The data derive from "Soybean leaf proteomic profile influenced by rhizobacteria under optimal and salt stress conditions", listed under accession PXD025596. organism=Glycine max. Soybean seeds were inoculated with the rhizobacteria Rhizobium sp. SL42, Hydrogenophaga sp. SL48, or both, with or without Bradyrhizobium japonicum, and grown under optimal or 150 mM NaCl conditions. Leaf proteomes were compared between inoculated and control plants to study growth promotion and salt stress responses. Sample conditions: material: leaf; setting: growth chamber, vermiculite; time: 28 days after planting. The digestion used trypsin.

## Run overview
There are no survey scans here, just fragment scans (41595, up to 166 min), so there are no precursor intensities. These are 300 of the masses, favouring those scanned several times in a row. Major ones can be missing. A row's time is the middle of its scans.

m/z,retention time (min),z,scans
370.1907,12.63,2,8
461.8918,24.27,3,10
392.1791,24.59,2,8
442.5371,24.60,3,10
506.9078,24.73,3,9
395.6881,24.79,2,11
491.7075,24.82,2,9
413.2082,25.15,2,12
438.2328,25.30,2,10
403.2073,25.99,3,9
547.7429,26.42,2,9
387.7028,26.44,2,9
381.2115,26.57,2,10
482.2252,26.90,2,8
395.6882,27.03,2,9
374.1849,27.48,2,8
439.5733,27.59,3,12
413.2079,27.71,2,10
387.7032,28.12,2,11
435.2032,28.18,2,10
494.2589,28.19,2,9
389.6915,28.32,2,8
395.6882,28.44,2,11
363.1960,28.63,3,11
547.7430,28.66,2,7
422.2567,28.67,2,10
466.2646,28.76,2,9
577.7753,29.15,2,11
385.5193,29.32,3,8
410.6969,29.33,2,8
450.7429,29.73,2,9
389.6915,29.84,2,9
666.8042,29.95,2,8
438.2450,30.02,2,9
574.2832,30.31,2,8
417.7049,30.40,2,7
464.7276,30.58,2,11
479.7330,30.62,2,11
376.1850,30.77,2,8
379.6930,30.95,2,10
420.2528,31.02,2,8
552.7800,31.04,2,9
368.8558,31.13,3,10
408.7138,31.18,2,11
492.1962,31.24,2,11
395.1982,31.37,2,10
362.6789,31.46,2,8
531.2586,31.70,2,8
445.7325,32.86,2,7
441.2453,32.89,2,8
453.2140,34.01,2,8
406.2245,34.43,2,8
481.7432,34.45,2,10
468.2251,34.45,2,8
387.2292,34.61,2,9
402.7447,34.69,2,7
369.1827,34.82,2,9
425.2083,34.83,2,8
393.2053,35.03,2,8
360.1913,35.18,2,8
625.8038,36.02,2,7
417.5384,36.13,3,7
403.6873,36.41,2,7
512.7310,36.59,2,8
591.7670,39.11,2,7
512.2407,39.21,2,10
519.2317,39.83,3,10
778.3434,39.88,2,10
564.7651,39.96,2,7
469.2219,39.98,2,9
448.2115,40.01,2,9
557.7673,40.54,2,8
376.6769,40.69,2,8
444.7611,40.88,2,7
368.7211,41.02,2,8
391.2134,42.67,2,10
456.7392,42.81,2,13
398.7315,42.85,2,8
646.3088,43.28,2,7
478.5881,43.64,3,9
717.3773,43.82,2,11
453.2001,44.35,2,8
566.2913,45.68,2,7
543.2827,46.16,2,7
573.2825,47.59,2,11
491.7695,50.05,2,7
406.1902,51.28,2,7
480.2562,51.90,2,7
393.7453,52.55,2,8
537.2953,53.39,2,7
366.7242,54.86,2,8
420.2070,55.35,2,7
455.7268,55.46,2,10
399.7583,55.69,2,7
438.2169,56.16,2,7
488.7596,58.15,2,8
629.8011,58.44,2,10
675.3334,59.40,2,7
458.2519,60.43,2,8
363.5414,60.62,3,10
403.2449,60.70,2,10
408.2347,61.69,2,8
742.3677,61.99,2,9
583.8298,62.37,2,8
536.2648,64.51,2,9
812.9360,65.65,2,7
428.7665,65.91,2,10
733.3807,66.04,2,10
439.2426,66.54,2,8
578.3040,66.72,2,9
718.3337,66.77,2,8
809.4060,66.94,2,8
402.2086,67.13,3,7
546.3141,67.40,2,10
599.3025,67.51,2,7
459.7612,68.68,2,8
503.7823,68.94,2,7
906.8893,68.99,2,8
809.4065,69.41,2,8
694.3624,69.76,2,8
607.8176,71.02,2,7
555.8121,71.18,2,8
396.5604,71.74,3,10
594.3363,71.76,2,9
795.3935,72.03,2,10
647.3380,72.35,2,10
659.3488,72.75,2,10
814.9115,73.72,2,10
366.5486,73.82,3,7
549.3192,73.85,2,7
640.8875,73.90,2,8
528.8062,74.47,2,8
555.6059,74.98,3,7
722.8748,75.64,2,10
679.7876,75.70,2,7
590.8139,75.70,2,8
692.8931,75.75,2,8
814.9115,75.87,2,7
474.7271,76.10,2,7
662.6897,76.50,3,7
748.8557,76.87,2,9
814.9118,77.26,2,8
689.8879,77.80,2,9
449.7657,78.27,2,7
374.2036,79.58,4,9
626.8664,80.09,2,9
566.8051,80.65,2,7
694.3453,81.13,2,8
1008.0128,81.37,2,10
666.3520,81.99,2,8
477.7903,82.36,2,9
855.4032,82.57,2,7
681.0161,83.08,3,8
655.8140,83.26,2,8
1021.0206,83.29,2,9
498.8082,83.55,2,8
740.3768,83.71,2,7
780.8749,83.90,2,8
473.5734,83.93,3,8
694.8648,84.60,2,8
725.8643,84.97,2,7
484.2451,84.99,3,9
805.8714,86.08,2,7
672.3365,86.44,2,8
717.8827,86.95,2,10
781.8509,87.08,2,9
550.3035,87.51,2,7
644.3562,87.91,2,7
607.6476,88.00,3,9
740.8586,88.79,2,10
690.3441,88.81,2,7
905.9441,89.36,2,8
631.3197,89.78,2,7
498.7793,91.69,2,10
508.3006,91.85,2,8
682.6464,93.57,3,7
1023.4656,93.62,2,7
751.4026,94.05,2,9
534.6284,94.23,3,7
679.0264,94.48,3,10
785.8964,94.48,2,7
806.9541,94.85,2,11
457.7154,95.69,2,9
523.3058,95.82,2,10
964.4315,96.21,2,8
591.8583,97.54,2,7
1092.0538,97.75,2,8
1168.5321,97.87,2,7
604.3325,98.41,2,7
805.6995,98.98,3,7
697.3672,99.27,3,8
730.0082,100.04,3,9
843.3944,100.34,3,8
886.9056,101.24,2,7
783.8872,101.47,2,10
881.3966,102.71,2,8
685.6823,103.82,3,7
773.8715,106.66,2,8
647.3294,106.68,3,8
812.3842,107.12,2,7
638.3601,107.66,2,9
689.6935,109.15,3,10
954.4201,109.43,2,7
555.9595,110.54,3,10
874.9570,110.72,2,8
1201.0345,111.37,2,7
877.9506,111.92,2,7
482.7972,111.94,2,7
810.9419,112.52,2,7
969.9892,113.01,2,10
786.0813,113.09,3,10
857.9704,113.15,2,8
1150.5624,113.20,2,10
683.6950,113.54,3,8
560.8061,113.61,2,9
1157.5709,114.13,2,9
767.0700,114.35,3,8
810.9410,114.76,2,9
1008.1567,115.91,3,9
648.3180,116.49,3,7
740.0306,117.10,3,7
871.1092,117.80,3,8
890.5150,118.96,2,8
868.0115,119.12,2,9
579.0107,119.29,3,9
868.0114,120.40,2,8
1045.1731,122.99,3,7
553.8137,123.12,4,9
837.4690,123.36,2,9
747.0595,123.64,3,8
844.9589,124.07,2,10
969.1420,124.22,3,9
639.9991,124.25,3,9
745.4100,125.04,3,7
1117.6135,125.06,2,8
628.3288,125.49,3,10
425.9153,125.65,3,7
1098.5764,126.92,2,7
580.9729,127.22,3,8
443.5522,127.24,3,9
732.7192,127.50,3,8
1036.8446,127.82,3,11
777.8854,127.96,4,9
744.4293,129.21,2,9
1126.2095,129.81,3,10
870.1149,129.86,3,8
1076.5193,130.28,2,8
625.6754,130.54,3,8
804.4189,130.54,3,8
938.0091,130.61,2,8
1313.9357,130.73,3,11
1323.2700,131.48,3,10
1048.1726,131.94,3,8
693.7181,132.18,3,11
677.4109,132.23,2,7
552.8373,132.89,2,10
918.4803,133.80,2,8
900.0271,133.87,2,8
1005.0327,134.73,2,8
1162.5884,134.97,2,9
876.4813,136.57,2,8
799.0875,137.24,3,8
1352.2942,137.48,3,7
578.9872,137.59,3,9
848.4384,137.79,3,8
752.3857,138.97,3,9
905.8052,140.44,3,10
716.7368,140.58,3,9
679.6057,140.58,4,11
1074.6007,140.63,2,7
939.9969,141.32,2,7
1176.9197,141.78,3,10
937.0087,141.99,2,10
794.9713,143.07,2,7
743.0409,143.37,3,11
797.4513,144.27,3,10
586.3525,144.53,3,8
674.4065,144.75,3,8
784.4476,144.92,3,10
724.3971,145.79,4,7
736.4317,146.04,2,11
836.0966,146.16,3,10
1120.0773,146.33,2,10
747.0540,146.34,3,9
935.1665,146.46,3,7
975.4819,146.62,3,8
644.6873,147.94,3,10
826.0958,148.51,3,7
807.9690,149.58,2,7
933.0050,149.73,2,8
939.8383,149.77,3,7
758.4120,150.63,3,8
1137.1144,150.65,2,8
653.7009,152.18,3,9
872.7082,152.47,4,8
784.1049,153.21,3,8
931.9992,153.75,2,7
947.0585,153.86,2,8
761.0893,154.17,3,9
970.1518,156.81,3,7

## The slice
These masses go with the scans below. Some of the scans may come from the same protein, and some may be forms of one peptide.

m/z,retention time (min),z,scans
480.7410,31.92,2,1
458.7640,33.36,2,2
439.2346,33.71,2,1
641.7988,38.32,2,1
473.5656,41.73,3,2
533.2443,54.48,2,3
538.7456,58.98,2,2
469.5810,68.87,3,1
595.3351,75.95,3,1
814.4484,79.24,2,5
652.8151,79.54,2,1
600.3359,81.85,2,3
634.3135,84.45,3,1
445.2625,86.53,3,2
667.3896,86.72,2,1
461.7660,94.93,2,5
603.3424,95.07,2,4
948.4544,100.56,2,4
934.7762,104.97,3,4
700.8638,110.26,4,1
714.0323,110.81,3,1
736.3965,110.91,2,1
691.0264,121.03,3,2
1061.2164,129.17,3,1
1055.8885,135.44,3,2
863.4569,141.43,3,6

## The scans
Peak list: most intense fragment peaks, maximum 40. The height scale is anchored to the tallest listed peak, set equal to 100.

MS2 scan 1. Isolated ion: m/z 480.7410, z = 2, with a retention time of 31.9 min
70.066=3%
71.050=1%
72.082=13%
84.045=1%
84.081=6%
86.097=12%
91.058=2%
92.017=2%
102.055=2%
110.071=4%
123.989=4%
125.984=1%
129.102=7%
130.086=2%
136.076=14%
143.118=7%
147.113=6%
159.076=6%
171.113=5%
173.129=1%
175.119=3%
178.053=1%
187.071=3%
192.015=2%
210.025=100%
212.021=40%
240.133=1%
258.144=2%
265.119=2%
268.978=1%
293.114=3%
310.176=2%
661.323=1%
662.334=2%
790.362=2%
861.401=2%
Plausible peptides:
#1 VAEANAETR (prob. 0.90)
From: PH domain-containing protein (LOC100792926, I1M6Z7)
Peak annotations: [(72.082, "Imm-V"), (143.118, "a2"), (171.113, "b2"), (175.119, "y1"), (102.055, "Imm-E"), (790.362, "y7"), (861.401, "y8"), (661.323, "y6"), (84.045, "Imm-E-H2O")]

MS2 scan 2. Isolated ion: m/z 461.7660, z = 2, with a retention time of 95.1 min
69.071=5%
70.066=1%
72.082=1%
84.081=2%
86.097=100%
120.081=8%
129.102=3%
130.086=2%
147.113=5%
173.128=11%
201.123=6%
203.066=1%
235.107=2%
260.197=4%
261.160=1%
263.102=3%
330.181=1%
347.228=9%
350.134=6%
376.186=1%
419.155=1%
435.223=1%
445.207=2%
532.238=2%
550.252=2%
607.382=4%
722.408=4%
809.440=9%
Plausible peptides:
#1 ISDFLSLK (prob. 0.99)
From: phosphoglycolate phosphatase (LOC100820476, I1L677)
Peak annotations: [(86.097, "Imm-L/I"), (173.128, "a2"), (347.228, "y3"), (809.440, "y7"), (120.081, "Imm-F"), (350.134, "internal-SDF"), (201.123, "b2"), (147.113, "y1"), (260.197, "y2"), (607.382, "y5"), (722.408, "y6"), (129.102, "y1-H2O"), (263.102, "internal-DF"), (445.207, "b4-H2O"), (84.081, "Imm-K-NH3"), (130.086, "y1-NH3"), (235.107, "internal-DF-CO"), (261.160, "internal-FL"), (203.066, "internal-SD"), (376.186, "internal-DFL")]

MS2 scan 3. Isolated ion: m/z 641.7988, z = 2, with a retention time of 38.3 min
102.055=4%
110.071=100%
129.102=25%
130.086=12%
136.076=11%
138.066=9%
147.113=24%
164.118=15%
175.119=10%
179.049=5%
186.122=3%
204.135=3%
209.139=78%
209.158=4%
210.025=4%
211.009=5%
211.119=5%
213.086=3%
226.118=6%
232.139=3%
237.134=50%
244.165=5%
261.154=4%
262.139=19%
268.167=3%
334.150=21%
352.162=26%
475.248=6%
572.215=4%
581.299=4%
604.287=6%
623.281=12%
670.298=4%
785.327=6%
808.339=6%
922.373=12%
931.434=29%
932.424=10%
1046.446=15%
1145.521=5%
Plausible peptides:
#1 HVDPTEENVDK (prob. 0.99)
From: PH domain-containing protein (LOC100792926, I1M6Z7)
Peak annotations: [(110.071, "Imm-H"), (209.139, "a2"), (237.134, "b2"), (931.434, "y8"), (352.162, "b3"), (129.102, "y1-H2O"), (147.113, "y1"), (334.150, "b3-H2O"), (262.139, "y2"), (1046.446, "y9"), (922.373, "b8"), (130.086, "y1-NH3"), (475.248, "y4"), (808.339, "b7"), (604.287, "y5"), (1145.521, "y10"), (102.055, "Imm-E"), (670.298, "internal-PTEENV"), (213.086, "internal-DP")]

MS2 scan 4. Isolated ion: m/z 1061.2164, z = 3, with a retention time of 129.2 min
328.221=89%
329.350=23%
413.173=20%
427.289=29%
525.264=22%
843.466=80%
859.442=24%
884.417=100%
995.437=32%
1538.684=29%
Plausible peptides:
#1 TLLVLSGVTTLAM[Oxidation]LQSPNNSIQPDFYTNK (prob. 0.60)
From: phosphoglycolate phosphatase (LOC100820476, I1L677), if the peptide is right
Peak annotations: [(884.417, "y7"), (328.221, "b3"), (995.437, "y8-NH3"), (427.289, "b4"), (525.264, "y4")]

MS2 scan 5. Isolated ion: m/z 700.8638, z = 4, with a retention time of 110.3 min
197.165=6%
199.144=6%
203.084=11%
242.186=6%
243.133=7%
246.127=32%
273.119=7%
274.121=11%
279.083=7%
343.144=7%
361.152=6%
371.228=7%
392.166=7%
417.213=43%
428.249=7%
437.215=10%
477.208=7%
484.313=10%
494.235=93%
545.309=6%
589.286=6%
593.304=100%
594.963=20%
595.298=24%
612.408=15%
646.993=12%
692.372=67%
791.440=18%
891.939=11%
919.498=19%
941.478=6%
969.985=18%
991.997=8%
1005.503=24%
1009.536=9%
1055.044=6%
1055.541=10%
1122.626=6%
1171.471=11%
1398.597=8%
Plausible peptides:
#1 KIELKPGFLMEHDEDVGAVVVGFDR (prob. 0.99)
From: phosphoglycolate phosphatase (LOC100820476, I1L677)
Peak annotations: [(593.304, "y5"), (494.235, "y4"), (692.372, "y6"), (595.298, "b15+++ iso1"), (1005.503, "b18++"), (594.963, "b15+++"), (919.498, "y9"), (969.985, "b17++"), (791.440, "y7"), (612.408, "b5"), (646.993, "b17+++"), (891.939, "b15++"), (1055.541, "b19++ iso1"), (484.313, "b4"), (437.215, "y3"), (273.119, "y2-NH3"), (477.208, "y4-NH3"), (371.228, "b3"), (243.133, "internal-IE"), (1055.044, "b19++"), (199.144, "internal-VV"), (941.478, "b16++"), (242.186, "b2")]

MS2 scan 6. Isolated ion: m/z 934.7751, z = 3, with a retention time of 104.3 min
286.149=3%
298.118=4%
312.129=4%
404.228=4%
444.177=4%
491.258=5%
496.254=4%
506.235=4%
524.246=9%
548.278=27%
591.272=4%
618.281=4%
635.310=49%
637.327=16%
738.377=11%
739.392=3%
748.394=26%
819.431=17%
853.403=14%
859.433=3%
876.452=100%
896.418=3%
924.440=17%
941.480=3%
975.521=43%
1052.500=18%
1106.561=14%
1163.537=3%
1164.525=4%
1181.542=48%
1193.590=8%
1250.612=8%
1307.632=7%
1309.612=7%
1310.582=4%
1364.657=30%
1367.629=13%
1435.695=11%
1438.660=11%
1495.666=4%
Plausible peptides:
#1 DAVTHLTDAQEWAGGGSMVGALSGSTQR (prob. 0.50)
#2 DAVTHLTDAQEWAGGGSMVGAISGSTQR (prob. 0.50)
From: phosphoglycolate phosphatase (LOC100820476, I1L677)
Peak annotations, taking the likeliest candidate: [(876.452, "y9"), (635.310, "y6"), (1181.542, "b11"), (975.521, "y10"), (1364.657, "y15"), (548.278, "y5"), (748.394, "y7"), (1052.500, "b10"), (924.440, "b9"), (819.431, "y8"), (637.327, "b6"), (1106.561, "y11"), (853.403, "b8"), (1367.629, "b12"), (1435.695, "y16"), (1438.660, "b13"), (738.377, "b7"), (524.246, "b5"), (1250.612, "y13"), (1193.590, "y12"), (1307.632, "y14"), (491.258, "y4"), (506.235, "b5-H2O"), (404.228, "y3"), (1164.525, "b11-NH3"), (1495.666, "b14"), (496.254, "a5"), (591.272, "b11++"), (618.281, "y6-NH3"), (1163.537, "b11-H2O"), (859.433, "y9-NH3"), (286.149, "y2-NH3")]

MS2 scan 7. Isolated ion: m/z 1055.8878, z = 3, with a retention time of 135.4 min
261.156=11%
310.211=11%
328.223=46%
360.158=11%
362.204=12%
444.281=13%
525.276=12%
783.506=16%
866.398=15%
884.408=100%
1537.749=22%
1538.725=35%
Plausible peptides:
#1 TLLVLSGVTTLAMLQSPNNSIQPDFYTNK (prob. 0.90)
From: phosphoglycolate phosphatase (LOC100820476, I1L677)
Peak annotations: [(884.408, "y7"), (328.223, "b3"), (1537.749, "y13"), (783.506, "b8"), (866.398, "y7-H2O"), (525.276, "y4"), (362.204, "y3"), (261.156, "y2"), (310.211, "b3-H2O"), (360.158, "internal-PDF")]

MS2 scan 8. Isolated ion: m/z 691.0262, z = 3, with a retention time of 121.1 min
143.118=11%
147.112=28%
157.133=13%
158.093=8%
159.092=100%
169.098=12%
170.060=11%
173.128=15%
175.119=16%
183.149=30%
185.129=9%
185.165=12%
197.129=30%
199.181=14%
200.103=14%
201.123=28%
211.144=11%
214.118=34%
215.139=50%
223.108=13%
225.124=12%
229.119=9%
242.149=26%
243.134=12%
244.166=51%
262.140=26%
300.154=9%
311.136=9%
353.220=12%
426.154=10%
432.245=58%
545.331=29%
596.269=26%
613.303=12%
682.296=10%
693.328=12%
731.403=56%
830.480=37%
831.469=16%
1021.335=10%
Plausible peptides:
#1 VNAEGAALQGSGWVWLGLDK (prob. 0.90)
From: Superoxide dismutase (LOC100785490, A5JVZ7)
Peak annotations: [(159.092, "Imm-W"), (432.245, "y4"), (731.403, "y6"), (830.480, "y7"), (214.118, "b2"), (545.331, "y5"), (147.112, "y1"), (201.123, "internal-LD-CO"), (242.149, "internal-LQ"), (262.140, "y2"), (596.269, "b7-NH3"), (200.103, "internal-GAA"), (157.133, "internal-AL-CO"), (613.303, "b7"), (185.129, "internal-AL"), (229.119, "internal-LD")]

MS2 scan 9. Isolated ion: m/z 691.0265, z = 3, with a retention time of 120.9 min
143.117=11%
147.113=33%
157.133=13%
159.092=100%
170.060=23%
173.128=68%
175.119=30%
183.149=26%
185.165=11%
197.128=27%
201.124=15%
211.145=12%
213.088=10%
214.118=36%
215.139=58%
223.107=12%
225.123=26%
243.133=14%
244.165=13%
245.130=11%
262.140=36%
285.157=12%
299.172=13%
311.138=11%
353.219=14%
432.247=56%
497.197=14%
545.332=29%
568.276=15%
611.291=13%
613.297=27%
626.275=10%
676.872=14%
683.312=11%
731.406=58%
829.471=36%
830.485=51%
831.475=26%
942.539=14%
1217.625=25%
The same precursor as scan 8 and at about the same time. Recurring here: scan 8's b2, b7, y1, y2, y4, y5, y6 and y7.
Plausible peptides:
#1 VNAEGAALQGSGWVWLGLDK (prob. 0.99)
From: Superoxide dismutase (LOC100785490, A5JVZ7)
Peak annotations: [(159.092, "Imm-W"), (731.406, "y6"), (432.247, "y4"), (830.485, "y7"), (262.140, "y2"), (214.118, "b2"), (147.113, "y1"), (545.332, "y5"), (613.297, "b7"), (1217.625, "y11"), (299.172, "internal-LQG"), (285.157, "b3")]

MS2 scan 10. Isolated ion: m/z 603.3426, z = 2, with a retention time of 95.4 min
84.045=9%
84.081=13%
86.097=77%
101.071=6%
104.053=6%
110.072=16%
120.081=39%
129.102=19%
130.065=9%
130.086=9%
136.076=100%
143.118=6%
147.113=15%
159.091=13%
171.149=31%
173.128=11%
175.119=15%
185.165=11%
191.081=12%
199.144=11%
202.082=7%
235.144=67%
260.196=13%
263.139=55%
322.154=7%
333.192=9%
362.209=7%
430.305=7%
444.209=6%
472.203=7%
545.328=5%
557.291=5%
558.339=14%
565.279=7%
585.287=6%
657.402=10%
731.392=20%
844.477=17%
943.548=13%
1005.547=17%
Plausible peptides:
#1 VYVIGEDGILK (prob. 0.99)
From: phosphoglycolate phosphatase (LOC100820476, I1L677)
Peak annotations: [(136.076, "Imm-Y"), (86.097, "Imm-L/I"), (235.144, "a2"), (263.139, "b2"), (731.392, "y7"), (129.102, "y1-H2O"), (844.477, "y8"), (147.113, "y1"), (260.196, "y2"), (943.548, "y9"), (84.081, "Imm-K-NH3"), (130.086, "y1-NH3"), (84.045, "Imm-E-H2O"), (362.209, "b3"), (430.305, "y4"), (545.328, "y5")]

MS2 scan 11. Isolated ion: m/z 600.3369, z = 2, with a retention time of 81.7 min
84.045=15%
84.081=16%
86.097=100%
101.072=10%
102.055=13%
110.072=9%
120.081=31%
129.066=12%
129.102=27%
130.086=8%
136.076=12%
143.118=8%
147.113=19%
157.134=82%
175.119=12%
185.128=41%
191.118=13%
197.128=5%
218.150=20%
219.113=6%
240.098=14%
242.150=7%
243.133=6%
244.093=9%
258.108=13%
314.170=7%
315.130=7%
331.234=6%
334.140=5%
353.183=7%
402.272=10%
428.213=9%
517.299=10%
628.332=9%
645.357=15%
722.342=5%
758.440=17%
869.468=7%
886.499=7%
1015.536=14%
Plausible peptides:
#1 ALEQLQDAIAK (prob. 0.99)
From: Superoxide dismutase (LOC100785490, A5JVZ7)
Peak annotations: [(86.097, "Imm-L/I"), (157.134, "a2"), (185.128, "b2"), (129.102, "y1-H2O"), (218.150, "y2"), (147.113, "y1"), (758.440, "y7"), (84.081, "Imm-K-NH3"), (645.357, "y6"), (84.045, "Imm-E-H2O"), (1015.536, "y9"), (240.098, "internal-EQ-H2O"), (102.055, "Imm-E"), (258.108, "internal-EQ"), (517.299, "y5"), (402.272, "y4"), (101.072, "Imm-Q"), (428.213, "internal-LQDA"), (628.332, "y6-NH3"), (244.093, "internal-QD"), (130.086, "y1-NH3"), (886.499, "y8"), (242.150, "internal-QL"), (314.170, "b3"), (315.130, "internal-QDA"), (869.468, "y8-NH3"), (331.234, "y3"), (243.133, "internal-LE")]

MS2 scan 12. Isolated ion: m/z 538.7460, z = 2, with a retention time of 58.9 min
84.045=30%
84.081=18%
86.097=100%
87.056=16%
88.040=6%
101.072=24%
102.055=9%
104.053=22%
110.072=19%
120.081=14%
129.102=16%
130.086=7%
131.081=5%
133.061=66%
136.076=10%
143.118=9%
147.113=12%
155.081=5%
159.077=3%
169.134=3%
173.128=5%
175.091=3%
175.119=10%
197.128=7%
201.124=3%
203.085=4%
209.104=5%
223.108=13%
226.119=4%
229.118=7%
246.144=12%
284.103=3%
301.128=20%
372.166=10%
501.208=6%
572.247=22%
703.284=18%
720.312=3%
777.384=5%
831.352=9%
Plausible peptides:
#1 YHAEAMQLN (prob. 0.99)
From: RRM domain-containing protein (LOC100783362, I1M4U5)
Peak annotations: [(86.097, "Imm-L/I"), (133.061, "y1"), (84.045, "Imm-E-H2O"), (101.072, "Imm-Q"), (572.247, "b5"), (104.053, "Imm-M"), (301.128, "b2"), (110.072, "Imm-H"), (703.284, "b6"), (87.056, "Imm-N"), (246.144, "y2"), (136.076, "Imm-Y"), (372.166, "b3"), (102.055, "Imm-E"), (831.352, "b7"), (229.118, "y2-NH3"), (501.208, "b4"), (209.104, "internal-HA"), (203.085, "internal-AM"), (175.091, "internal-AM-CO")]

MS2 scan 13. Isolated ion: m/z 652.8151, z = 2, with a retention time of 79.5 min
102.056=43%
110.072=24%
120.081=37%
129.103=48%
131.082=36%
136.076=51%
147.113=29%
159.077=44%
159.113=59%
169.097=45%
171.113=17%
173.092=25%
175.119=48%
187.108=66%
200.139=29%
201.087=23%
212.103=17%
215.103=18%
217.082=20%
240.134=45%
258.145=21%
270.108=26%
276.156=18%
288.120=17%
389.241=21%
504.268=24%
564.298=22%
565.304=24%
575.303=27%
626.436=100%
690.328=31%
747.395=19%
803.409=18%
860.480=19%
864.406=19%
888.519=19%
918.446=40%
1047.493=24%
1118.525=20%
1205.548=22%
Plausible peptides:
#1 VSAEDLDADLEK (prob. 0.99)
From: RRM domain-containing protein (LOC100783362, I1M4U5)
Peak annotations: [(187.108, "b2"), (159.113, "a2"), (129.103, "y1-H2O"), (169.097, "b2-H2O"), (240.134, "b3-H2O"), (159.077, "internal-SA"), (102.056, "Imm-E"), (918.446, "y8"), (131.082, "internal-SA-CO"), (690.328, "y6"), (147.113, "y1"), (575.303, "y5"), (270.108, "internal-SAE-H2O"), (173.092, "internal-AE-CO"), (504.268, "y4"), (1047.493, "y9"), (201.087, "internal-AE"), (1205.548, "y11"), (258.145, "b3"), (389.241, "y3"), (1118.525, "y10"), (803.409, "y7"), (276.156, "y2"), (288.120, "internal-SAE")]

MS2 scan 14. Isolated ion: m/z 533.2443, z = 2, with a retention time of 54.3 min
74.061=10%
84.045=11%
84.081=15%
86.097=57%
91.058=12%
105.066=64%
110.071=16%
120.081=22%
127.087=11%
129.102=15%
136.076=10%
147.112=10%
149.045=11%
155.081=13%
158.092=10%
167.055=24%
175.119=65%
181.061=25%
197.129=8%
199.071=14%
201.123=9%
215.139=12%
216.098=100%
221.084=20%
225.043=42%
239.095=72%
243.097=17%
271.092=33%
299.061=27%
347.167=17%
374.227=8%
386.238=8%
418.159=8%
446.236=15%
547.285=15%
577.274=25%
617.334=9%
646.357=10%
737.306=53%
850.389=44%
Plausible peptides:
#1 SQIC[Carbamidomethyl]MVGDR (prob. 0.99)
From: phosphoglycolate phosphatase (LOC100820476, I1L677)
Peak annotations: [(216.098, "b2"), (175.119, "y1"), (86.097, "Imm-L/I"), (737.306, "y6"), (850.389, "y7"), (577.274, "y5"), (347.167, "y3"), (446.236, "y4"), (199.071, "b2-NH3"), (84.045, "Imm-Q-NH3"), (158.092, "y1-NH3")]

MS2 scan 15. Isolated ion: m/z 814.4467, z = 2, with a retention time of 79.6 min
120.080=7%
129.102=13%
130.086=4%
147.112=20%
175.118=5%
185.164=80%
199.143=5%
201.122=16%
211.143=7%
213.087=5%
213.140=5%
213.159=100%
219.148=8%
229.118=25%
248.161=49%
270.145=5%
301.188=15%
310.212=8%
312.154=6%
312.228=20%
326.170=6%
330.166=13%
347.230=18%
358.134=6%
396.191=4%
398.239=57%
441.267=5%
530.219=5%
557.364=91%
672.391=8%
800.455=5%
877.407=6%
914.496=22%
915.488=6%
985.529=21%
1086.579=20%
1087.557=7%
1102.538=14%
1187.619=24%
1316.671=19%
Plausible peptides:
#1 LVVETTANQDPLVTK (prob. 0.99)
From: Superoxide dismutase (LOC100785490, A5JVZ7)
Peak annotations: [(213.159, "b2"), (557.364, "y5"), (185.164, "a2"), (248.161, "y2"), (229.118, "internal-VE"), (1187.619, "y11"), (914.496, "y8"), (985.529, "y9"), (1086.579, "y10"), (312.228, "b3"), (147.112, "y1"), (1316.671, "y12"), (347.230, "y3"), (201.122, "internal-VT"), (330.166, "internal-VET"), (129.102, "y1-H2O"), (310.212, "internal-PLV"), (672.391, "y6"), (211.143, "internal-PL"), (312.154, "internal-VET-H2O"), (326.170, "internal-DPL"), (358.134, "internal-NQD"), (441.267, "b4"), (199.143, "internal-VV"), (800.455, "y7"), (213.087, "internal-DP"), (130.086, "y1-NH3")]

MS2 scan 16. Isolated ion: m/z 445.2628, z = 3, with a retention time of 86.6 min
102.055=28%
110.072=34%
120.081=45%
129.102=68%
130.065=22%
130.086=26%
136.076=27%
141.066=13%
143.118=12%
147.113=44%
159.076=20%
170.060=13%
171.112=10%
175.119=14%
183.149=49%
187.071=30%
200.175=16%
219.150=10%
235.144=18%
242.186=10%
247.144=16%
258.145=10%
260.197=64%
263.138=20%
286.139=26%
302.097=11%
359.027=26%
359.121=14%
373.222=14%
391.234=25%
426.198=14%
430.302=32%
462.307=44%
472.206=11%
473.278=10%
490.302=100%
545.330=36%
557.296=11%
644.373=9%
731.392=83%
Against scan 10, the neutral mass is about 128.10 Da heavier. The peaks in common include that scan's y1, y2, y4, y5 and y7. Moved by the same mass: that scan's b2 to 391.234 (b3 here), b3 to 490.302 (b4 here).
Plausible peptides:
#1 KVYVIGEDGILK (prob. 0.99)
From: phosphoglycolate phosphatase (LOC100820476, I1L677)
Peak annotations: [(490.302, "b4"), (731.392, "y7"), (129.102, "y1-H2O"), (260.197, "y2"), (462.307, "a4"), (147.113, "y1"), (545.330, "y5"), (430.302, "y4"), (187.071, "internal-GE"), (102.055, "Imm-E"), (136.076, "Imm-Y"), (286.139, "internal-DGI"), (130.086, "y1-NH3"), (391.234, "b3"), (159.076, "internal-GE-CO"), (263.138, "internal-VY"), (235.144, "internal-VY-CO"), (200.175, "a2"), (359.121, "internal-GEDG"), (373.222, "b3-H2O"), (143.118, "internal-IG-CO"), (302.097, "internal-GED"), (242.186, "y2-H2O"), (473.278, "b4-NH3"), (171.112, "internal-IG")]

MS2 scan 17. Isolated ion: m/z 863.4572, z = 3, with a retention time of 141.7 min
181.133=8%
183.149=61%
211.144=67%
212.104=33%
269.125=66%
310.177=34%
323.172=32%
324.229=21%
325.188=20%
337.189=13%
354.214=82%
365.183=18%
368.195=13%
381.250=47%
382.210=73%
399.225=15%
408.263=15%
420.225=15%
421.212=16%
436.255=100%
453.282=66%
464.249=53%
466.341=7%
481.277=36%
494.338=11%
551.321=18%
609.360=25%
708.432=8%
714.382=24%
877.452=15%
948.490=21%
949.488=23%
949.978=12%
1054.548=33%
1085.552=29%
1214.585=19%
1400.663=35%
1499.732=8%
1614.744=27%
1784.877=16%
Plausible peptides:
#1 GPNLVPLIGIDVWEHAYYLQYK (prob. 0.70)
#2 GPNLVPLLGIDVWEHAYYLQYK (prob. 0.30)
From: Superoxide dismutase (LOC100785490, A5JVZ7)
Peak annotations, taking the likeliest candidate: [(354.214, "a4"), (382.210, "b4"), (211.144, "internal-PL"), (453.282, "a5"), (269.125, "b3"), (183.149, "internal-PL-CO"), (464.249, "b5-NH3"), (381.250, "internal-PLIG"), (481.277, "b5"), (1400.663, "y10"), (310.177, "y2"), (1054.548, "y17++"), (212.104, "internal-PN"), (1085.552, "y8"), (1614.744, "y12"), (609.360, "internal-PLIGID"), (714.382, "y5"), (949.488, "y15++"), (948.490, "y7"), (324.229, "internal-PLI"), (325.188, "internal-PNL"), (1214.585, "y9"), (551.321, "y4"), (365.183, "b4-NH3"), (421.212, "y3-NH3"), (1784.877, "y14"), (877.452, "y6"), (399.225, "internal-IGID"), (420.225, "y3-H2O"), (494.338, "internal-PLIGI"), (1499.732, "y11")]

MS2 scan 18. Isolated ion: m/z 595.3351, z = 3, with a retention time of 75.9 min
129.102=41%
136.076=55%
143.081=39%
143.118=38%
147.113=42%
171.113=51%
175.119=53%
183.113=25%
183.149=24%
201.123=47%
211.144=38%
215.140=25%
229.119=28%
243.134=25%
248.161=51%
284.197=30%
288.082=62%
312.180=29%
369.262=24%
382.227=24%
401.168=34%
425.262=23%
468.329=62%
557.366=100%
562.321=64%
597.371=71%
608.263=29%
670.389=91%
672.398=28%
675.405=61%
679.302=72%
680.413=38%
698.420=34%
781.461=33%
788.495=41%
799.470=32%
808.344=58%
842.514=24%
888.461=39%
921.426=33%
Against scan 15, this peptide measures about 156.10 Da heavier. Recurring here: scan 15's y1, y2, y5 and y6. Shifted by that mass: scan 15's b2 to 369.262 (b3 here), b3 to 468.329 (b4 here), b4 to 597.371 (b5 here).
Plausible peptides:
#1 RLVVETTANQDPLVTK (prob. 0.99)
From: Superoxide dismutase (LOC100785490, A5JVZ7)
Peak annotations: [(557.366, "y5"), (597.371, "b5"), (468.329, "b4"), (248.161, "y2"), (147.113, "y1"), (129.102, "y1-H2O"), (680.413, "b6-H2O"), (698.420, "b6"), (781.461, "b7-H2O"), (799.470, "b7"), (672.398, "y6"), (369.262, "b3")]

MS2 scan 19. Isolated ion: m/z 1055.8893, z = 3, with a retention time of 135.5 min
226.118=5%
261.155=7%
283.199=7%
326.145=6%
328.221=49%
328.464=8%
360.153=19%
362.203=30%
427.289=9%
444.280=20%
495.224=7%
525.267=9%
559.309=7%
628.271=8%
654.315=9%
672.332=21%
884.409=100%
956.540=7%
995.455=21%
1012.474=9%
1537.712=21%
Same precursor as scan 7 and at about the same time. The peaks in common include scan 7's b3, y2, y3, y4 and y7.
Plausible peptides:
#1 TLLVLSGVTTLAMLQSPNNSIQPDFYTNK (prob. 0.90)
From: phosphoglycolate phosphatase (LOC100820476, I1L677)
Peak annotations: [(884.409, "y7"), (328.221, "b3"), (362.203, "y3"), (672.332, "y5"), (1537.712, "y13"), (995.455, "y8-NH3"), (360.153, "internal-PDF"), (1012.474, "y8"), (427.289, "b4"), (525.267, "y4"), (654.315, "y5-H2O"), (261.155, "y2"), (326.145, "internal-PNN"), (226.118, "internal-QP")]

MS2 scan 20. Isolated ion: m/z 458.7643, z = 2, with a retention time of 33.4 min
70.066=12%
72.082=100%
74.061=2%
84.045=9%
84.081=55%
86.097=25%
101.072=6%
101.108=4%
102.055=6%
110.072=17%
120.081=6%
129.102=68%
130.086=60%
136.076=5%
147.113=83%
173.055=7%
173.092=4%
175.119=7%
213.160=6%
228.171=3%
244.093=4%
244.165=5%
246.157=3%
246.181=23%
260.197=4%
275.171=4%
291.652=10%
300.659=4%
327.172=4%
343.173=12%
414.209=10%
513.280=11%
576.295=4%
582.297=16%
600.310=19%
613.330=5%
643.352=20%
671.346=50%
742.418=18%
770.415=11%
Plausible peptides:
#1 RADAVSAVK (prob. 0.99)
From: a variant or close relative of RRM domain-containing protein (LOC100783362, I1M4U5)
Peak annotations: [(72.082, "Imm-V"), (147.113, "y1"), (129.102, "y1-H2O"), (130.086, "y1-NH3"), (84.081, "Imm-K-NH3"), (671.346, "b7"), (246.181, "y2"), (643.352, "a7"), (600.310, "b6"), (742.418, "a8"), (582.297, "b6-H2O"), (343.173, "b3"), (770.415, "b8"), (513.280, "b5"), (291.652, "b6-H2O++"), (414.209, "b4"), (300.659, "b6++"), (327.172, "b7-H2O++"), (101.108, "Imm-K"), (228.171, "y2-H2O")]

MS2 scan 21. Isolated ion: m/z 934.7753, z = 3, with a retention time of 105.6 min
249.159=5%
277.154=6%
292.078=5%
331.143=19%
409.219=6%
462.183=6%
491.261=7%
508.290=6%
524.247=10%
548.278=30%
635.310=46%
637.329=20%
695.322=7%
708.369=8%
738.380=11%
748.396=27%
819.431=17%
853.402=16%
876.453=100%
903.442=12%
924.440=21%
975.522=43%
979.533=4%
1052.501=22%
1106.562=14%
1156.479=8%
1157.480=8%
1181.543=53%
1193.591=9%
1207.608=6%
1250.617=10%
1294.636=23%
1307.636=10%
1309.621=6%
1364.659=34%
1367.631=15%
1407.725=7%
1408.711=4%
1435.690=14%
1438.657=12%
Plausible peptides:
#1 DAVTHLTDAQEWAGGGSMVGALSGSTQR (prob. 0.50)
#2 DAVTHLTDAQEWAGGGSMVGAISGSTQR (prob. 0.50)
From: phosphoglycolate phosphatase (LOC100820476, I1L677)
Peak annotations, taking the likeliest candidate: [(876.453, "y9"), (1181.543, "b11"), (635.310, "y6"), (975.522, "y10"), (1364.659, "y15"), (548.278, "y5"), (748.396, "y7"), (1052.501, "b10"), (924.440, "b9"), (637.329, "b6"), (819.431, "y8"), (853.402, "b8"), (1367.631, "b12"), (1435.690, "y16"), (1106.562, "y11"), (1438.657, "b13"), (738.380, "b7"), (1307.636, "y14"), (524.247, "b5"), (1250.617, "y13"), (1193.591, "y12"), (491.261, "y4"), (409.219, "internal-AVTH")]

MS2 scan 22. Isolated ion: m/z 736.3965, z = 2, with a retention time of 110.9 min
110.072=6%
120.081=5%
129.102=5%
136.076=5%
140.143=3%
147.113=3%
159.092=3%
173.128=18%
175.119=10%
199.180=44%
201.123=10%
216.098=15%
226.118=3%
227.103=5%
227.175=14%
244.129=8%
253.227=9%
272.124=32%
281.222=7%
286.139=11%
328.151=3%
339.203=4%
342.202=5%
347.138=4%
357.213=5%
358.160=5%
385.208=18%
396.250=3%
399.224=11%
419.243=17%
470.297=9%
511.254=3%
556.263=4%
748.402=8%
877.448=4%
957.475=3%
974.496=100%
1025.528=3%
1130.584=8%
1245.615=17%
Plausible peptides:
#1 LIDGVPETLDMLR (prob. 0.99)
From: phosphoglycolate phosphatase (LOC100820476, I1L677)
Peak annotations: [(974.496, "y8"), (199.180, "a2"), (272.124, "internal-DGV"), (385.208, "internal-IDGV"), (1245.615, "y11"), (419.243, "y3"), (227.175, "b2"), (399.224, "b4"), (286.139, "internal-IDG"), (175.119, "y1"), (748.402, "y6"), (1130.584, "y10"), (227.103, "internal-PE"), (342.202, "b3"), (877.448, "y7"), (556.263, "internal-PETLD"), (328.151, "internal-PET"), (957.475, "y8-NH3")]

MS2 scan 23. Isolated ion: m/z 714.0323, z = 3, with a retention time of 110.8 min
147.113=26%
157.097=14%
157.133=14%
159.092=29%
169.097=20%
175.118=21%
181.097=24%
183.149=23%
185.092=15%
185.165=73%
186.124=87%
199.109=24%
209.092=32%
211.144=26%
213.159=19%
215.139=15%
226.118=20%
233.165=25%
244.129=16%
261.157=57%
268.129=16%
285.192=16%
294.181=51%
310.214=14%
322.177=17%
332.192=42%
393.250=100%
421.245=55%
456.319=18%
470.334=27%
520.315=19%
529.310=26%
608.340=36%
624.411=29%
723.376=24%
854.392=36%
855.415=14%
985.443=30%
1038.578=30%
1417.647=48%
Plausible peptides:
#1 EPLVVGKPSTFMMDYLANK (prob. 0.90)
From: phosphoglycolate phosphatase (LOC100820476, I1L677)
Peak annotations: [(261.157, "y2"), (421.245, "b4-H2O"), (1417.647, "y12"), (332.192, "y3"), (854.392, "y7"), (608.340, "y5"), (209.092, "b2-H2O"), (985.443, "y8"), (147.113, "y1"), (723.376, "y6"), (199.109, "a2"), (520.315, "b5-H2O"), (322.177, "b3-H2O"), (244.129, "y2-NH3"), (285.192, "internal-VGK"), (310.214, "internal-PLV")]

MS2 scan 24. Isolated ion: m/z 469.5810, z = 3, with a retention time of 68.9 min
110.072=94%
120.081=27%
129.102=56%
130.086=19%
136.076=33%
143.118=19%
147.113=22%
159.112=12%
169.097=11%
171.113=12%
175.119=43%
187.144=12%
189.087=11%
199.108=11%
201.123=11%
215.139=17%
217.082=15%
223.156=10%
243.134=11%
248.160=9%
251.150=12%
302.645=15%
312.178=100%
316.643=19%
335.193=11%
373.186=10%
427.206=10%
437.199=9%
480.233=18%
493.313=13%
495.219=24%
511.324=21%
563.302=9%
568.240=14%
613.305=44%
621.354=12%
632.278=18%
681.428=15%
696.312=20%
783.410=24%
Plausible peptides:
#1 HLDEHLVDISTK (prob. 0.99)
From: DnaJ protein ERDJ3B (LOC100799151, I1JBH4)
Peak annotations: [(110.072, "Imm-H"), (129.102, "y1-H2O"), (495.219, "b4"), (147.113, "y1"), (316.643, "b5++"), (130.086, "y1-NH3"), (632.278, "b5"), (480.233, "b8++"), (251.150, "b2"), (335.193, "y3"), (223.156, "a2"), (373.186, "b6++"), (248.160, "y2"), (563.302, "y5")]
Probably mixed in: KLAPTIGISVDHR [z=3] - y1 175.119, y2 312.178, y3 427.206, b5 511.324, y5 613.305, b7 681.428, y7 783.410

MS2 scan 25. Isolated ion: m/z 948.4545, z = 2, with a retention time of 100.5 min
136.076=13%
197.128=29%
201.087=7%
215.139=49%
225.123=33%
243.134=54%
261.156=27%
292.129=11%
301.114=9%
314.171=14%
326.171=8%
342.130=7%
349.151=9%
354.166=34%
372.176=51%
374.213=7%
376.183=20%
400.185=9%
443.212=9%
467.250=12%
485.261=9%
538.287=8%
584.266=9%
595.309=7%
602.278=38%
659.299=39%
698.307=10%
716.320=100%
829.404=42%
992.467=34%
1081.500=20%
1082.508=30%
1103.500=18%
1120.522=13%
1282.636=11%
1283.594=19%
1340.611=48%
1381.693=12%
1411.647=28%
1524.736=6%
Plausible peptides:
#1 ELELAGYQYLGGPEDGGK (prob. 0.99)
From: phosphoglycolate phosphatase (LOC100820476, I1L677)
Peak annotations: [(716.320, "y8"), (243.134, "b2"), (372.176, "b3"), (215.139, "a2"), (1340.611, "y13"), (829.404, "y9"), (659.299, "y7"), (602.278, "y6"), (992.467, "y10"), (354.166, "b3-H2O"), (225.123, "b2-H2O"), (1411.647, "y14"), (261.156, "y3"), (376.183, "y4"), (1283.594, "y12"), (1103.500, "y11-NH3"), (314.171, "internal-ELA"), (1120.522, "y11"), (136.076, "Imm-Y"), (467.250, "b4-H2O"), (292.129, "internal-YQ"), (698.307, "y8-H2O"), (584.266, "y6-H2O"), (349.151, "internal-GYQ"), (485.261, "b4"), (538.287, "b5-H2O"), (595.309, "b6-H2O"), (342.130, "internal-PED"), (1524.736, "y15")]

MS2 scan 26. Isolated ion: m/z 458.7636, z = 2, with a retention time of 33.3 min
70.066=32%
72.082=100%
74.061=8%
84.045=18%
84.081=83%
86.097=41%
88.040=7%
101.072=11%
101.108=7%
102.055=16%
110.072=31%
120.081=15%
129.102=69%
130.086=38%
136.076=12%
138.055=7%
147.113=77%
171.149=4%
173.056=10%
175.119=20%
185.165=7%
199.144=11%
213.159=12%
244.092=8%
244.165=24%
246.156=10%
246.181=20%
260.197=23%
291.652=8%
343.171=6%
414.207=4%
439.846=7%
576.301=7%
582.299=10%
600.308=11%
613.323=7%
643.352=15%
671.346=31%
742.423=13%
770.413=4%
The same precursor as scan 20 and at about the same time. The peaks in common include scan 20's b3, b4, b6, b7, b8, y1 and y2.
Plausible peptides:
#1 RADAVSAVK (prob. 0.99)
From: a variant or close relative of RRM domain-containing protein (LOC100783362, I1M4U5)
Peak annotations: [(72.082, "Imm-V"), (84.081, "Imm-K-NH3"), (147.113, "y1"), (129.102, "y1-H2O"), (130.086, "y1-NH3"), (671.346, "b7"), (246.181, "y2"), (643.352, "a7"), (742.423, "a8"), (600.308, "b6"), (582.299, "b6-H2O"), (291.652, "b6-H2O++"), (88.040, "Imm-D"), (101.108, "Imm-K"), (343.171, "b3"), (770.413, "b8"), (414.207, "b4")]

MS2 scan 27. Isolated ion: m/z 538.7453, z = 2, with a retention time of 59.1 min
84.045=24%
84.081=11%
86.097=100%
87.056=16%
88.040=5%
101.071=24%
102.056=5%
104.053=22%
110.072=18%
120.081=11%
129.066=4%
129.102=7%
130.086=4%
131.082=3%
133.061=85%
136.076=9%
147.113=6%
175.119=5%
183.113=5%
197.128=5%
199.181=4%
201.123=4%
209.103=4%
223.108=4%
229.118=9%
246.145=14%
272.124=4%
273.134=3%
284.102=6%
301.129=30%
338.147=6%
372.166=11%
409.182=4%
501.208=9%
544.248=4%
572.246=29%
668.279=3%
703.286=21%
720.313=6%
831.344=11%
The same precursor as scan 12 and at about the same time. The peaks in common include that scan's b2, b3, b4, b5, b6, b7, y1 and y2.
Plausible peptides:
#1 YHAEAMQLN (prob. 0.99)
From: RRM domain-containing protein (LOC100783362, I1M4U5)
Peak annotations: [(86.097, "Imm-L/I"), (133.061, "y1"), (301.129, "b2"), (572.246, "b5"), (84.045, "Imm-E-H2O"), (101.071, "Imm-Q"), (104.053, "Imm-M"), (703.286, "b6"), (110.072, "Imm-H"), (87.056, "Imm-N"), (246.145, "y2"), (831.344, "b7"), (372.166, "b3"), (136.076, "Imm-Y"), (229.118, "y2-NH3"), (501.208, "b4"), (338.147, "internal-HAE"), (102.056, "Imm-E"), (209.103, "internal-HA"), (544.248, "a5"), (409.182, "internal-HAEA"), (272.124, "internal-AEA"), (273.134, "a2")]

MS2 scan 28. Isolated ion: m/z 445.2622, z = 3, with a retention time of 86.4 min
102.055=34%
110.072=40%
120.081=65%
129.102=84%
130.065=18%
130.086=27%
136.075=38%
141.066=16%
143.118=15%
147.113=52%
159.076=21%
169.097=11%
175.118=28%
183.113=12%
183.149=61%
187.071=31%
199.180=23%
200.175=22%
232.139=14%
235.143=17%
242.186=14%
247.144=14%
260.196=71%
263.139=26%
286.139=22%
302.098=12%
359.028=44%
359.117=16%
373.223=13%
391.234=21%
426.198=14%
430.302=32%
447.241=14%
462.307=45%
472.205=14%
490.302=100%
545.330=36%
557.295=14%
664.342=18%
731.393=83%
Same precursor as scan 16 and at about the same time. Recurring here: scan 16's b3, b4, y1, y2, y4, y5 and y7.
Plausible peptides:
#1 KVYVIGEDGILK (prob. 0.99)
From: phosphoglycolate phosphatase (LOC100820476, I1L677)
Peak annotations: [(490.302, "b4"), (129.102, "y1-H2O"), (731.393, "y7"), (260.196, "y2"), (147.113, "y1"), (462.307, "a4"), (136.075, "Imm-Y"), (545.330, "y5"), (102.055, "Imm-E"), (430.302, "y4"), (130.086, "y1-NH3"), (286.139, "internal-DGI"), (200.175, "a2"), (391.234, "b3"), (359.117, "internal-GEDG"), (242.186, "y2-H2O"), (373.223, "b3-H2O"), (302.098, "internal-GED")]

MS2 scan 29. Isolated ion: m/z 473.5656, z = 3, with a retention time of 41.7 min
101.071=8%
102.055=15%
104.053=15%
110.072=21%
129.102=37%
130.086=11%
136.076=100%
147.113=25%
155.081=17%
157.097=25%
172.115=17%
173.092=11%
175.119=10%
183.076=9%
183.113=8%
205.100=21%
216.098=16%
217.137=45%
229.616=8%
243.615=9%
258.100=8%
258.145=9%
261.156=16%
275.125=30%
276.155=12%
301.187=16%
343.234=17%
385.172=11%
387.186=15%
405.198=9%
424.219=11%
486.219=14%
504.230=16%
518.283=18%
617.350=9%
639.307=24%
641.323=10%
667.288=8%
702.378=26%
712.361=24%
Plausible peptides:
#1 HHQTYITNYNK (prob. 0.99)
From: Superoxide dismutase (LOC100785490, A5JVZ7)
Peak annotations: [(136.076, "Imm-Y"), (129.102, "y1-H2O"), (275.125, "b2"), (147.113, "y1"), (639.307, "y5"), (110.072, "Imm-H"), (261.156, "y2"), (504.230, "b4"), (216.098, "internal-TN"), (486.219, "b4-H2O"), (385.172, "b3-H2O"), (130.086, "y1-NH3"), (424.219, "y3"), (243.615, "b4-H2O++"), (667.288, "b5"), (101.071, "Imm-Q")]

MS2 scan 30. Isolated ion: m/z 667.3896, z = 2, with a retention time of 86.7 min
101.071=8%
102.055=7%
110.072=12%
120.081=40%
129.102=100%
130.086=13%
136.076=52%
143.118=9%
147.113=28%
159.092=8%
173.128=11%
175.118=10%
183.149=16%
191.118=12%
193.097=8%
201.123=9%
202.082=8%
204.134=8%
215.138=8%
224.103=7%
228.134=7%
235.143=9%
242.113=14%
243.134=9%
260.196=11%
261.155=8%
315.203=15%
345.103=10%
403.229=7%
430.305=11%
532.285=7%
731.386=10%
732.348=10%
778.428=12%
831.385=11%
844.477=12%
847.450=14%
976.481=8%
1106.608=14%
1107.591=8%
Same neutral mass as scan 28, at another charge and at about the same time. The peaks in common include scan 28's y1, y2, y4 and y7.
Plausible peptides:
#1 KVYVIGEDGILK (prob. 0.99)
From: phosphoglycolate phosphatase (LOC100820476, I1L677)
Peak annotations: [(129.102, "y1-H2O"), (136.076, "Imm-Y"), (147.113, "y1"), (1106.608, "y10"), (130.086, "y1-NH3"), (844.477, "y8"), (430.305, "y4"), (260.196, "y2"), (731.386, "y7"), (102.055, "Imm-E")]

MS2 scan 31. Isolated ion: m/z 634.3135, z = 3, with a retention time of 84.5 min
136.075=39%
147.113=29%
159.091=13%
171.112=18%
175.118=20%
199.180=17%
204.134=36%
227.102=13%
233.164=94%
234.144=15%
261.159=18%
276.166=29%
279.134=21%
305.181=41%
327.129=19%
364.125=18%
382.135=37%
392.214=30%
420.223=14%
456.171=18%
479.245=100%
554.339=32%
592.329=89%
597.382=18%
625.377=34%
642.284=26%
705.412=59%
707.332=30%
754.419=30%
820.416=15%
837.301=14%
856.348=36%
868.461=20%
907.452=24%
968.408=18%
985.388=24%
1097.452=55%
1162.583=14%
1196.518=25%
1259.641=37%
Plausible peptides:
#1 FLEDHPGGDEVLLSSTGK (prob. 0.99)
From: Cytochrome b5 heme-binding domain-containing protein (LOC100306652, I1JLP5)
Peak annotations: [(479.245, "y5"), (233.164, "a2"), (592.329, "y6"), (705.412, "y7"), (1097.452, "b10"), (305.181, "y3"), (1259.641, "y13"), (382.135, "internal-EDH"), (204.134, "y2"), (392.214, "y4"), (147.113, "y1"), (642.284, "b5"), (1196.518, "b11"), (327.129, "internal-PGGD"), (364.125, "internal-EDH-H2O"), (456.171, "internal-PGGDE"), (261.159, "b2"), (968.408, "b9"), (1162.583, "y12")]
Probably mixed in: RVGAGLAENQSLSEAWSK [z=3] - y2 234.144, y3 420.223, b6 554.339, b7 625.377, y6 707.332, b8 754.419, y7 820.416, b9 868.461, y8 907.452

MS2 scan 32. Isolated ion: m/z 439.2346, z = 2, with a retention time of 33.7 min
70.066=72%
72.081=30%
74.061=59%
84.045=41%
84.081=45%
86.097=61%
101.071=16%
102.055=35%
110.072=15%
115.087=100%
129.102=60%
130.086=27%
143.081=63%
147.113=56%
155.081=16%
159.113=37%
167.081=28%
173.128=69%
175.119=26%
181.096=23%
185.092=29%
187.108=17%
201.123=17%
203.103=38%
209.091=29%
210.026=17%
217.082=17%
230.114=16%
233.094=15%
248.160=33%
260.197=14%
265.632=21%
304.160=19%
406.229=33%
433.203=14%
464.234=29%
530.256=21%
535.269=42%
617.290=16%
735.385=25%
Plausible peptides:
#1 AASIETGTK (prob. 0.99)
From: a variant or close relative of RRM domain-containing protein (LOC100783362, I1M4U5)
Peak annotations: [(115.087, "a2"), (143.081, "b2"), (86.097, "Imm-L/I"), (129.102, "y1-H2O"), (74.061, "Imm-T"), (147.113, "y1"), (84.081, "Imm-K-NH3"), (535.269, "y5"), (84.045, "Imm-E-H2O"), (102.055, "Imm-E"), (248.160, "y2"), (406.229, "y4"), (130.086, "y1-NH3"), (735.385, "y7"), (230.114, "b3")]

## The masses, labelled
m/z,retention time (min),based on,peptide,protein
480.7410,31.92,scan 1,VAEANAETR,PH domain-containing protein (I1M6Z7)
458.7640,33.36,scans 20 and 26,RADAVSAVK,a variant or close relative of RRM domain-containing protein (I1M4U5)
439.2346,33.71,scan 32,AASIETGTK,a variant or close relative of RRM domain-containing protein (I1M4U5)
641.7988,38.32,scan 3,HVDPTEENVDK,PH domain-containing protein (I1M6Z7)
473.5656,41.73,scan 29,HHQTYITNYNK,Superoxide dismutase (A5JVZ7)
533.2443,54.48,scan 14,SQIC[Carbamidomethyl]MVGDR,phosphoglycolate phosphatase (I1L677)
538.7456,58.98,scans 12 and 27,YHAEAMQLN,RRM domain-containing protein (I1M4U5)
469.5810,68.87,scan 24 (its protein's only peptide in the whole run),HLDEHLVDISTK,DnaJ protein ERDJ3B (I1JBH4) (rests on one peptide)
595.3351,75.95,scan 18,RLVVETTANQDPLVTK,Superoxide dismutase (A5JVZ7)
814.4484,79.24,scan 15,LVVETTANQDPLVTK,Superoxide dismutase (A5JVZ7)
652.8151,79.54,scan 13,VSAEDLDADLEK,RRM domain-containing protein (I1M4U5)
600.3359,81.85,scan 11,ALEQLQDAIAK,Superoxide dismutase (A5JVZ7)
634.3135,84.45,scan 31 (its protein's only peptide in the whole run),FLEDHPGGDEVLLSSTGK,Cytochrome b5 heme-binding domain-containing protein (I1JLP5) (rests on one peptide)
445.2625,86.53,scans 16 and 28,KVYVIGEDGILK,phosphoglycolate phosphatase (I1L677)
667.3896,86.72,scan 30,KVYVIGEDGILK,phosphoglycolate phosphatase (I1L677)
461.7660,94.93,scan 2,ISDFLSLK,phosphoglycolate phosphatase (I1L677)
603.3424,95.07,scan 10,VYVIGEDGILK,phosphoglycolate phosphatase (I1L677)
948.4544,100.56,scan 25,ELELAGYQYLGGPEDGGK,phosphoglycolate phosphatase (I1L677)
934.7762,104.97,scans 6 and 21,DAVTHLTDAQEWAGGGSMVGALSGSTQR (I or L uncertain),phosphoglycolate phosphatase (I1L677)
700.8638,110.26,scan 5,KIELKPGFLMEHDEDVGAVVVGFDR,phosphoglycolate phosphatase (I1L677)
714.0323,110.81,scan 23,EPLVVGKPSTFMMDYLANK,phosphoglycolate phosphatase (I1L677)
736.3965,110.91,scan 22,LIDGVPETLDMLR,phosphoglycolate phosphatase (I1L677)
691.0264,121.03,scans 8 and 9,VNAEGAALQGSGWVWLGLDK,Superoxide dismutase (A5JVZ7)
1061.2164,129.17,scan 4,TLLVLSGVTTLAM[Oxidation]LQSPNNSIQPDFYTNK (uncertain),"phosphoglycolate phosphatase (I1L677), if the peptide is right"
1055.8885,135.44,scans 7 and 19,TLLVLSGVTTLAMLQSPNNSIQPDFYTNK,phosphoglycolate phosphatase (I1L677)
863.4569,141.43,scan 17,GPNLVPLIGIDVWEHAYYLQYK (I or L uncertain),Superoxide dismutase (A5JVZ7)

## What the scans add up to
- Scans 1 and 3: 2 peptides of PH domain-containing protein (LOC100792926, I1M6Z7). These scans cover residues 338-346 and 397-407 of its 490 residues.
- Scans 2, 5, 6, 7, 10, 14, 16, 19, 21, 22, 23, 25, 28 and 30: 10 peptides of phosphoglycolate phosphatase (LOC100820476, I1L677). These scans cover residues 103-115, 172-226, 254-300, 306-314 and 329-365 of its 369 residues. Scan 4 may belong here too.
- Scans 8, 9, 11, 15, 17, 18 and 29: 6 peptides of Superoxide dismutase (LOC100785490, A5JVZ7). These scans cover residues 69-90, 153-172 and 176-213 of its 241 residues.
- Scans 12, 13, 20, 26, 27 and 32: 4 peptides of RRM domain-containing protein (LOC100783362, I1M4U5) or of its close relatives.